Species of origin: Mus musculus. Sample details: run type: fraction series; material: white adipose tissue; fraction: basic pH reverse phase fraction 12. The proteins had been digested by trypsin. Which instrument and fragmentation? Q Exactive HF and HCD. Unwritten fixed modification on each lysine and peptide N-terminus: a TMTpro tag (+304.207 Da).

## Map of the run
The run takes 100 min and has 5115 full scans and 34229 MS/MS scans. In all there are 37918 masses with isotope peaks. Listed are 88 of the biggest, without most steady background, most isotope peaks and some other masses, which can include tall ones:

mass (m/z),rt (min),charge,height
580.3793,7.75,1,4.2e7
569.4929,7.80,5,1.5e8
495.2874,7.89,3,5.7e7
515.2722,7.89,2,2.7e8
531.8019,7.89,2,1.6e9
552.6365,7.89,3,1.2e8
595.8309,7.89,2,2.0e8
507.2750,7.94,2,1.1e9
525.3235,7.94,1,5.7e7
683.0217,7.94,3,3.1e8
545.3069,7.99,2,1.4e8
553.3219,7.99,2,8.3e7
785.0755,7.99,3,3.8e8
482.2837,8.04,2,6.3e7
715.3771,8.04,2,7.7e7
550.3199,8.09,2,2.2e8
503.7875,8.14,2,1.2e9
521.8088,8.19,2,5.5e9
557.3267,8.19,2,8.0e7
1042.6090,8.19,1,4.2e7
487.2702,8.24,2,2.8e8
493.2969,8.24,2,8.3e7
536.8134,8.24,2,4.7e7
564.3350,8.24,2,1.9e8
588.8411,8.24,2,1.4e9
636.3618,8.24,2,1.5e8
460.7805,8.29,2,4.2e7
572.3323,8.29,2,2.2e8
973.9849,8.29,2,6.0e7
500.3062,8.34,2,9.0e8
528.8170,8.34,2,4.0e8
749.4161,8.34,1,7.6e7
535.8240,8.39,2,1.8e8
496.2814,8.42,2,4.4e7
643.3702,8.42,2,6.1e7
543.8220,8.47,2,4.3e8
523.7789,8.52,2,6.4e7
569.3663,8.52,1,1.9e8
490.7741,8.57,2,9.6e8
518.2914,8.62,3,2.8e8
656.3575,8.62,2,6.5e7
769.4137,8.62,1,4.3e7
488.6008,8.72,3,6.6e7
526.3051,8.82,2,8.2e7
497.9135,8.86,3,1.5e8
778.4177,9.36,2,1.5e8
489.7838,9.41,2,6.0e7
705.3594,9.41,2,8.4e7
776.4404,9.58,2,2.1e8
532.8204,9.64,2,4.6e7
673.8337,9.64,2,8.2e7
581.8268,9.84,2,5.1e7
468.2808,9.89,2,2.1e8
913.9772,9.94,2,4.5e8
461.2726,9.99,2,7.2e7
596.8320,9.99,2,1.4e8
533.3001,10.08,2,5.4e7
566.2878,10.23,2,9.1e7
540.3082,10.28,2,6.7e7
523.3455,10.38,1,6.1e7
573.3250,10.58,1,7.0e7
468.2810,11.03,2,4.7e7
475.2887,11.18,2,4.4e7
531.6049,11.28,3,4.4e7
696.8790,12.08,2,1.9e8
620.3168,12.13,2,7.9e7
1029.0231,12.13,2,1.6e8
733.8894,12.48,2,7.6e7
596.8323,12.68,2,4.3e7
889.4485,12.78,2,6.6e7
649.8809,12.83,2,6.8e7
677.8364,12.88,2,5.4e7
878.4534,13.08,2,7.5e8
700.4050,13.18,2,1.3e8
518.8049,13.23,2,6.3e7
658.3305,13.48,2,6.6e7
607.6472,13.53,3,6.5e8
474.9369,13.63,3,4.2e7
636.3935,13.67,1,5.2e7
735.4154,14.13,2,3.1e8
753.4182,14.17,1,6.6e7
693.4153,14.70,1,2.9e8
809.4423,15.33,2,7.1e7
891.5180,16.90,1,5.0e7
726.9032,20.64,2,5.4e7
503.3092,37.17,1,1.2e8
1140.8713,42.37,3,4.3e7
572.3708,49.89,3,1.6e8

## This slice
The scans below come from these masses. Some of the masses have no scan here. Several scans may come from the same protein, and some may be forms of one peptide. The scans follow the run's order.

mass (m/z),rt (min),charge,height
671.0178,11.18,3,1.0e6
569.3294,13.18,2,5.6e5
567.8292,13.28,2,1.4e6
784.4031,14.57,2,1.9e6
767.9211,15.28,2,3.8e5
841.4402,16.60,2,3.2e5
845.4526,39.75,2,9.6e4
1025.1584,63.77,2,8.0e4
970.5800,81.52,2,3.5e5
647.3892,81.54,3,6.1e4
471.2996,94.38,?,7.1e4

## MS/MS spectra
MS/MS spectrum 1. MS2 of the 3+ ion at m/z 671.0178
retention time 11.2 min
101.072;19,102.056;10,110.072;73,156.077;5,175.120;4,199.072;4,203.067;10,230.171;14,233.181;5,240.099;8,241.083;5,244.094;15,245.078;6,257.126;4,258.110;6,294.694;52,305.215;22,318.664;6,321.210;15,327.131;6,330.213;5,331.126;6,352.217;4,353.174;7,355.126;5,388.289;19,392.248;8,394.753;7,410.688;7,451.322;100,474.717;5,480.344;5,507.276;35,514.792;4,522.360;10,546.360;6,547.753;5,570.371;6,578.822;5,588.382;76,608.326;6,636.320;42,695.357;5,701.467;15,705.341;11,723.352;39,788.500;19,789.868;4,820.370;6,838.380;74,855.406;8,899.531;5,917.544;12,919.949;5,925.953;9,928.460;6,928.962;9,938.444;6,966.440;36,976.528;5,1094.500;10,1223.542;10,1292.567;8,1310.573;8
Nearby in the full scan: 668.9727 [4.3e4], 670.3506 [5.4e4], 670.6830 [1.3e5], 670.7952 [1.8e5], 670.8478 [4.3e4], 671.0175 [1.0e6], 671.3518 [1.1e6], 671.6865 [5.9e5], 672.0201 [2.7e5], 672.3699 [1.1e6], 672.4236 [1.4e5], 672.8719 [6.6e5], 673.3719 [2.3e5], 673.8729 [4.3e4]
Candidates, best first:
1. SDESDQQESLHK, confident
Peak labels:
  451.322 y1
  588.382 y2
  294.694 y2^2
  701.467 y3
  788.500 y4
  394.753 y4^2
  917.544 y5
  392.248 b1
  507.276 b2
  636.320 b3
  723.352 b4
  838.380 b5
  966.440 b6
  1094.500 b7
  1223.542 b8
  1310.573 b9
  570.371 y2-H2O
  899.531 y5-H2O
  514.792 y6-NH3^2
  578.822 y7-NH3^2
  705.341 b4-H2O
  820.370 b5-H2O
  1292.567 b9-H2O
  608.326 a3
  695.357 a4
  938.444 a6
  203.067 int(SD)
  240.099 int(QE-H2O)
  244.094 int(DQ)
  245.078 int(DE)
  257.126 int(QQ)
  258.110 int(QE)
  331.126 int(SDQ)
  101.072 immonium Q
  102.056 immonium E
  110.072 immonium H
  305.215 whole tag

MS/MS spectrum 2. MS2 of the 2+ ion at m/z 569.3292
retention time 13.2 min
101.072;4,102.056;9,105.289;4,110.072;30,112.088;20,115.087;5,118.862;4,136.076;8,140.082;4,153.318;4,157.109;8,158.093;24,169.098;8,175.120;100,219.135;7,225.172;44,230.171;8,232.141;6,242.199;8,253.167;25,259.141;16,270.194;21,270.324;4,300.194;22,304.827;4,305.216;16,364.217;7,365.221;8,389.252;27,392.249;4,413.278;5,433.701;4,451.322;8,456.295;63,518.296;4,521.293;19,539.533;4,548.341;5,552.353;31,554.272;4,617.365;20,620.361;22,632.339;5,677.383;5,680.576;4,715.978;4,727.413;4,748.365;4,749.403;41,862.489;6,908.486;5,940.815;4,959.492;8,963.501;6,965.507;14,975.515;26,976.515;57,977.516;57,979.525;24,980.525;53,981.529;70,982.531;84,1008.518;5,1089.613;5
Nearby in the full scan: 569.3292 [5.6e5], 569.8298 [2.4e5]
Candidates, best first:
1. SEVELTR, fairly confident
Peak labels:
  175.120 y1
  389.252 y3
  518.296 y4
  617.365 y5
  392.249 b1
  521.293 b2
  620.361 b3
  749.403 b4
  862.489 b5
  157.109 y1-H2O
  158.093 y1-NH3
  259.141 y2-NH3
  102.056 immonium E
  112.088 immonium R-NH3
  305.216 whole tag

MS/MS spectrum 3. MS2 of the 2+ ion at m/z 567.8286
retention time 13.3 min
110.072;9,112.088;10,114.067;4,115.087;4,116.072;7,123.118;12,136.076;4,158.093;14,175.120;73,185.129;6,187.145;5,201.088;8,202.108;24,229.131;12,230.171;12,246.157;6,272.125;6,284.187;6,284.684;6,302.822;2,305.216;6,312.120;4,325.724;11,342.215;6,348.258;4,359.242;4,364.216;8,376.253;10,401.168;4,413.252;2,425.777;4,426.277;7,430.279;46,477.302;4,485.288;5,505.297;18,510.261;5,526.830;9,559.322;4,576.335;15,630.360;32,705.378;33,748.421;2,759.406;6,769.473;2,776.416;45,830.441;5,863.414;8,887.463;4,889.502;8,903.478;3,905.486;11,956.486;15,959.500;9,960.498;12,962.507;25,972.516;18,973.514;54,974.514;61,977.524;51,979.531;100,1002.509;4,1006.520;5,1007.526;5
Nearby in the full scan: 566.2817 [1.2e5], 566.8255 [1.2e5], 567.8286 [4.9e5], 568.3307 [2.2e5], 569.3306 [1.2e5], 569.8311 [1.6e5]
Candidates, best first:
1. AEAEALAR, confident
Peak labels:
  175.120 y1
  246.157 y2
  359.242 y3
  430.279 y4
  559.322 y5
  630.360 y6
  759.406 y7
  376.253 b1
  505.297 b2
  576.335 b3
  705.378 b4
  776.416 b5
  889.502 b6
  158.093 y1-NH3
  229.131 y2-NH3
  342.215 y3-NH3
  413.252 y4-NH3
  348.258 a1
  477.302 a2
  748.421 a5
  272.125 int(AEA)
  401.168 int(EAEA)
  112.088 immonium R-NH3
  305.216 whole tag

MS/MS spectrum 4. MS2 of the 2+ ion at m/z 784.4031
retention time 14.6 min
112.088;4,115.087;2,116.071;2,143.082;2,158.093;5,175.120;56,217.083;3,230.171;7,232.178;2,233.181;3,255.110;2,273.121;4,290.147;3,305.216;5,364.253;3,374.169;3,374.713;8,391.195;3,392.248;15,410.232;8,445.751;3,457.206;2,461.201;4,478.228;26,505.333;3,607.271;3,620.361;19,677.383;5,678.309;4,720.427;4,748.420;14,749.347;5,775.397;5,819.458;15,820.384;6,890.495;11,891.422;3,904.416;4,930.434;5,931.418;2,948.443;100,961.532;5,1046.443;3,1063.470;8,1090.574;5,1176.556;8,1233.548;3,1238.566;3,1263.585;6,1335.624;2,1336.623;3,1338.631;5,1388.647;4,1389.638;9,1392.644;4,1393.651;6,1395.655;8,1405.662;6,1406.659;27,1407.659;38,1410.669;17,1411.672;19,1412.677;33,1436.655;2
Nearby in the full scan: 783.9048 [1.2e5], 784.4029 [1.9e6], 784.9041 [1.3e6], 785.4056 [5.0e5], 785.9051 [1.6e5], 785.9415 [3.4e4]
Candidates, best first:
1. SLDGAAAAESTDR, confident
Peak labels:
  175.120 y1
  290.147 y2
  391.195 y3
  478.228 y4
  607.271 y5
  678.309 y6
  749.347 y7
  820.384 y8
  891.422 y9
  948.443 y10
  1063.470 y11
  1176.556 y12
  392.248 b1
  505.333 b2
  620.361 b3
  677.383 b4
  748.420 b5
  819.458 b6
  890.495 b7
  961.532 b8
  1090.574 b9
  158.093 y1-NH3
  273.121 y2-NH3
  374.169 y3-NH3
  461.201 y4-NH3
  930.434 y10-H2O
  931.418 y10-NH3
  1046.443 y11-NH3
  364.253 a1
  720.427 a5
  775.397 prec-H2O^2
  115.087 int(AA-CO)
  143.082 int(AA)
  217.083 int(ES)
  112.088 immonium R-NH3
  305.216 whole tag

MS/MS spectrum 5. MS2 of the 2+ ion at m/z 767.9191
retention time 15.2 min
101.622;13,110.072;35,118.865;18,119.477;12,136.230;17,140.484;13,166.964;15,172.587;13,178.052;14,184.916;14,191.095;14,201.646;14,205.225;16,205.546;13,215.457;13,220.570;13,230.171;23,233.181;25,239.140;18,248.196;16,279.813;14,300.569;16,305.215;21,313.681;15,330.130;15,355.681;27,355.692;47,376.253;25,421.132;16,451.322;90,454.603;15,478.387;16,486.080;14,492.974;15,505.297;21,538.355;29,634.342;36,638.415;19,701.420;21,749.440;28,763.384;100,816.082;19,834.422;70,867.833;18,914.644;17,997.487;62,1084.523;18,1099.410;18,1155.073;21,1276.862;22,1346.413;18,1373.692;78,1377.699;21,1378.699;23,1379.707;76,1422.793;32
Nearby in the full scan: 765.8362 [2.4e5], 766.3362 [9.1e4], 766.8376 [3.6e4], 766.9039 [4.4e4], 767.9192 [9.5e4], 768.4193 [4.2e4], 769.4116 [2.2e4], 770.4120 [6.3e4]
Candidates, best first:
1. AEEEAYSK, confident
Peak labels:
  451.322 y1
  538.355 y2
  701.420 y3
  376.253 b1
  505.297 b2
  634.342 b3
  763.384 b4
  834.422 b5
  997.487 b6
  1084.523 b7
  330.130 int(EEA)
  305.215 whole tag

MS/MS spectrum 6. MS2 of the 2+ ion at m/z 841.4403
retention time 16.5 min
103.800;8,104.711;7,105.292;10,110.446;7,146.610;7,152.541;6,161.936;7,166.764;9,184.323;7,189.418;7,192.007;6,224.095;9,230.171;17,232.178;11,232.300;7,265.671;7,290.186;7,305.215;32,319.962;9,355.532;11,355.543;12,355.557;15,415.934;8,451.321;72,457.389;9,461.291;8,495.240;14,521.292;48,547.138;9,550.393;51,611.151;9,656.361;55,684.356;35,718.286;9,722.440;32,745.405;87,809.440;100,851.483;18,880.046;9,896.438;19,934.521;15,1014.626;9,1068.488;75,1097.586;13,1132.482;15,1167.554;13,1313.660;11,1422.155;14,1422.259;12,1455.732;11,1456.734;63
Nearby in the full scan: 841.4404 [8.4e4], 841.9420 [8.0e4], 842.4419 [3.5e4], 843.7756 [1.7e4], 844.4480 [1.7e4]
Candidates, best first:
1. SEYM[Oxidation]EGDVK, confident
Peak labels:
  451.321 y1
  550.393 y2
  722.440 y4
  851.483 y5
  521.292 b2
  684.356 b3
  1132.482 b7
  934.521 y6-CH4SO
  1097.586 y7-CH4SO
  896.438 b5-CH4SO
  1068.488 b7-CH4SO
  1167.554 b8-CH4SO
  656.361 a3
  809.440 prec-CH4SO^2
  305.215 whole tag

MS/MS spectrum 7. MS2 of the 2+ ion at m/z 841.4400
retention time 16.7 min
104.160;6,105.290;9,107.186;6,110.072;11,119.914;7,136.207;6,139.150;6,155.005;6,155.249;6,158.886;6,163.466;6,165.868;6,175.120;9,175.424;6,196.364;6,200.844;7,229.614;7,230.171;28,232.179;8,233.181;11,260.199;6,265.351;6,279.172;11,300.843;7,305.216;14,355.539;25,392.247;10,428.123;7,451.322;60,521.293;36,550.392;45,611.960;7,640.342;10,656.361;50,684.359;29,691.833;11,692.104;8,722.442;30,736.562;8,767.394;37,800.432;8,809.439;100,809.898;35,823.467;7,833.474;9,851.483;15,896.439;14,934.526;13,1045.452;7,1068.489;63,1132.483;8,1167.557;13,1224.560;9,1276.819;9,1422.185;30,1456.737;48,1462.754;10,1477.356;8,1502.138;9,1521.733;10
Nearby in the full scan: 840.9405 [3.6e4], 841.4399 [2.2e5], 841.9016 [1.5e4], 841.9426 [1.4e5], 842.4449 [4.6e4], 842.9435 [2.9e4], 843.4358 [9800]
Same precursor as scan 6 and at about the same time. Recurring here: that scan's b2, b3, b7, y1, y2, y4 and y5.
Candidates, best first:
1. SEYM[Oxidation]EGDVK, confident
Peak labels:
  451.322 y1
  550.392 y2
  722.442 y4
  851.483 y5
  392.247 b1
  521.293 b2
  684.359 b3
  1132.483 b7
  833.474 y5-H2O
  934.526 y6-CH4SO
  767.394 b4-CH4SO
  896.439 b5-CH4SO
  1068.489 b7-CH4SO
  1167.557 b8-CH4SO
  656.361 a3
  809.439 prec-CH4SO^2
  305.216 whole tag

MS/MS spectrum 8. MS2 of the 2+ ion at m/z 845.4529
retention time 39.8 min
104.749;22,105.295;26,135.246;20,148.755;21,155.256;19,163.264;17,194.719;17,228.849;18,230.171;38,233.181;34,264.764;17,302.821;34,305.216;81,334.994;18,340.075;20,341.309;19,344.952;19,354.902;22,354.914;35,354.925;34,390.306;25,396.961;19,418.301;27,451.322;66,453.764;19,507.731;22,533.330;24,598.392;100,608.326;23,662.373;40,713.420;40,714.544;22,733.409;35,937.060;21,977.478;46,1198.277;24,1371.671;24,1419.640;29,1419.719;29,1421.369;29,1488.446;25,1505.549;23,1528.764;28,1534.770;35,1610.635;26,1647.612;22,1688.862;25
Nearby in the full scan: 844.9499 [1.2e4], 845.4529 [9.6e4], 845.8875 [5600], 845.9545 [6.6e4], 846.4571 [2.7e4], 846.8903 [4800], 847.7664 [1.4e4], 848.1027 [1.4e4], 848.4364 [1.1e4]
Candidates, best first:
1. LDEAEDDFK, confident
Peak labels:
  451.322 y1
  598.392 y2
  713.420 y3
  418.301 b1
  533.330 b2
  662.373 b3
  733.409 b4
  977.478 b6
  390.306 a1
  305.216 whole tag

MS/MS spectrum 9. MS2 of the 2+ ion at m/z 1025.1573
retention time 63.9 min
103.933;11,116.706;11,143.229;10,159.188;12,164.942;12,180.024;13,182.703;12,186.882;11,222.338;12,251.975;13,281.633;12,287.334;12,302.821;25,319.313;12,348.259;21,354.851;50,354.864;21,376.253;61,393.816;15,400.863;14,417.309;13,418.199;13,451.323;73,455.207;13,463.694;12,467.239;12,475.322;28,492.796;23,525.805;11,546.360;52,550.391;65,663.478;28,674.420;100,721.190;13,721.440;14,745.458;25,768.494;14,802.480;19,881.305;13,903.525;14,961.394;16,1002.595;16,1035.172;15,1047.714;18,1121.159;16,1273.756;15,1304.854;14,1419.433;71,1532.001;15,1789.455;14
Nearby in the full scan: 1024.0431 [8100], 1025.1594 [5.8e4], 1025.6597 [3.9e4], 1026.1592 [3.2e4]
Candidates, best first:
1. AVAQAGTVGTLLIVK, confident
Peak labels:
  451.323 y1
  550.391 y2
  663.478 y3
  1047.714 y7
  1304.854 y10
  376.253 b1
  475.322 b2
  546.360 b3
  674.420 b4
  745.458 b5
  802.480 b6
  903.525 b7
  1002.595 b8
  1273.756 b11
  348.259 a1

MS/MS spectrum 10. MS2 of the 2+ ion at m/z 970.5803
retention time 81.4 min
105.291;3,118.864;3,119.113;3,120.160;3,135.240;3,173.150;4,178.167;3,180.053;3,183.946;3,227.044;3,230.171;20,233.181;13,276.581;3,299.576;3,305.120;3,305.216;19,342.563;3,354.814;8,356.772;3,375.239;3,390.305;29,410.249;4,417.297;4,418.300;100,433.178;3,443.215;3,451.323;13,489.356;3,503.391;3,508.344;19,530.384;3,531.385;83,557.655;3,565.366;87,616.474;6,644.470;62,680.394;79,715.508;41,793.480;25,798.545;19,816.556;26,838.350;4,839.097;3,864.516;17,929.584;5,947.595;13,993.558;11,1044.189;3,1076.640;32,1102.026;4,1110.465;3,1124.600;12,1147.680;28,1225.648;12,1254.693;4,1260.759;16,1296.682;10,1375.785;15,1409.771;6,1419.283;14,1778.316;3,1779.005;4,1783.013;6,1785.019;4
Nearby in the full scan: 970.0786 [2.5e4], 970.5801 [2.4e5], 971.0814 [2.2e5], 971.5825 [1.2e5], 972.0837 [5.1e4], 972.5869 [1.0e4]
Candidates, best first:
1. LLLATMEALNGGK as its M+1 isotope, fairly confident
Peak labels:
  451.323 y1
  508.344 y2
  565.366 y3
  418.300 b1
  531.385 b2
  644.470 b3
  715.508 b4
  816.556 b5
  947.595 b6
  1076.640 b7
  1147.680 b8
  1260.759 b9
  798.545 b5-H2O
  929.584 b6-H2O
  390.305 a1
  503.391 a2
  616.474 a3
  433.178 int(ATME)
  305.216 whole tag

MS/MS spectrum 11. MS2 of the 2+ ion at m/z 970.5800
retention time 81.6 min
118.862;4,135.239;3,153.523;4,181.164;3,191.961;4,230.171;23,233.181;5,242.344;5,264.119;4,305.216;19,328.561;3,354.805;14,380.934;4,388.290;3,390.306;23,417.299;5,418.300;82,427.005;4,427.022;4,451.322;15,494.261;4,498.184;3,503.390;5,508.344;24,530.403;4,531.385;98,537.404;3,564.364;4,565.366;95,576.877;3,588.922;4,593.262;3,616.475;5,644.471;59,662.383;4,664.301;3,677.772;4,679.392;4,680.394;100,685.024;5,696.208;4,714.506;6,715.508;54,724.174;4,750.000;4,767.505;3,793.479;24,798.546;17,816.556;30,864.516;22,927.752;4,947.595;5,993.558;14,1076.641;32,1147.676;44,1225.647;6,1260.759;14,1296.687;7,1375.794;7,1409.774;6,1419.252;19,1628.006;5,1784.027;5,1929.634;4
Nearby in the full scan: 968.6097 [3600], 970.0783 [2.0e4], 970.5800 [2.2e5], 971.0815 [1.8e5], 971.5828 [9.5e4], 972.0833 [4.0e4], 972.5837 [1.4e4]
Candidates, best first:
1. ALSSGASVVAIDNK, leaning
2. LASSGASVVAIDNK, doubtful
These differ by one swap of neighbours.
Peak labels for the leading candidate:
  451.322 y1
  565.366 y2
  680.394 y3
  793.479 y4
  864.516 y5
  1076.641 b9
  1147.676 b10
  1260.759 b11
  1375.794 b12
  662.383 y3-H2O
  305.216 whole tag

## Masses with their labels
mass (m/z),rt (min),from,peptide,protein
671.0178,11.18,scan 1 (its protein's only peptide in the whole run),SDESDQQESLHK,Eif2b2 (rests on one peptide)
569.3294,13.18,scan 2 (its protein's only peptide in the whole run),SEVELTR,Gmpr2 (or a close relative) (rests on one peptide)
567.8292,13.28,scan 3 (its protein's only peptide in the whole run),AEAEALAR,Mblac2 (rests on one peptide)
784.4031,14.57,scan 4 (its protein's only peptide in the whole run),SLDGAAAAESTDR,Epb41 (rests on one peptide)
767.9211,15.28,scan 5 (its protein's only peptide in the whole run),AEEEAYSK,Irag1 (rests on one peptide)
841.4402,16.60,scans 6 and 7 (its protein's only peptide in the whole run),SEYM[Oxidation]EGDVK,Anpep (rests on one peptide)
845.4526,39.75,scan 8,LDEAEDDFK,Dnajc3
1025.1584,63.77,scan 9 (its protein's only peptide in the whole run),AVAQAGTVGTLLIVK,Tkfc (rests on one peptide)
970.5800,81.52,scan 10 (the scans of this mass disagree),LLLATMEALNGGK as its M+1 isotope,-
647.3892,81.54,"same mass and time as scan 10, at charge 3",LLLATMEALNGGK as its M+1 isotope,-
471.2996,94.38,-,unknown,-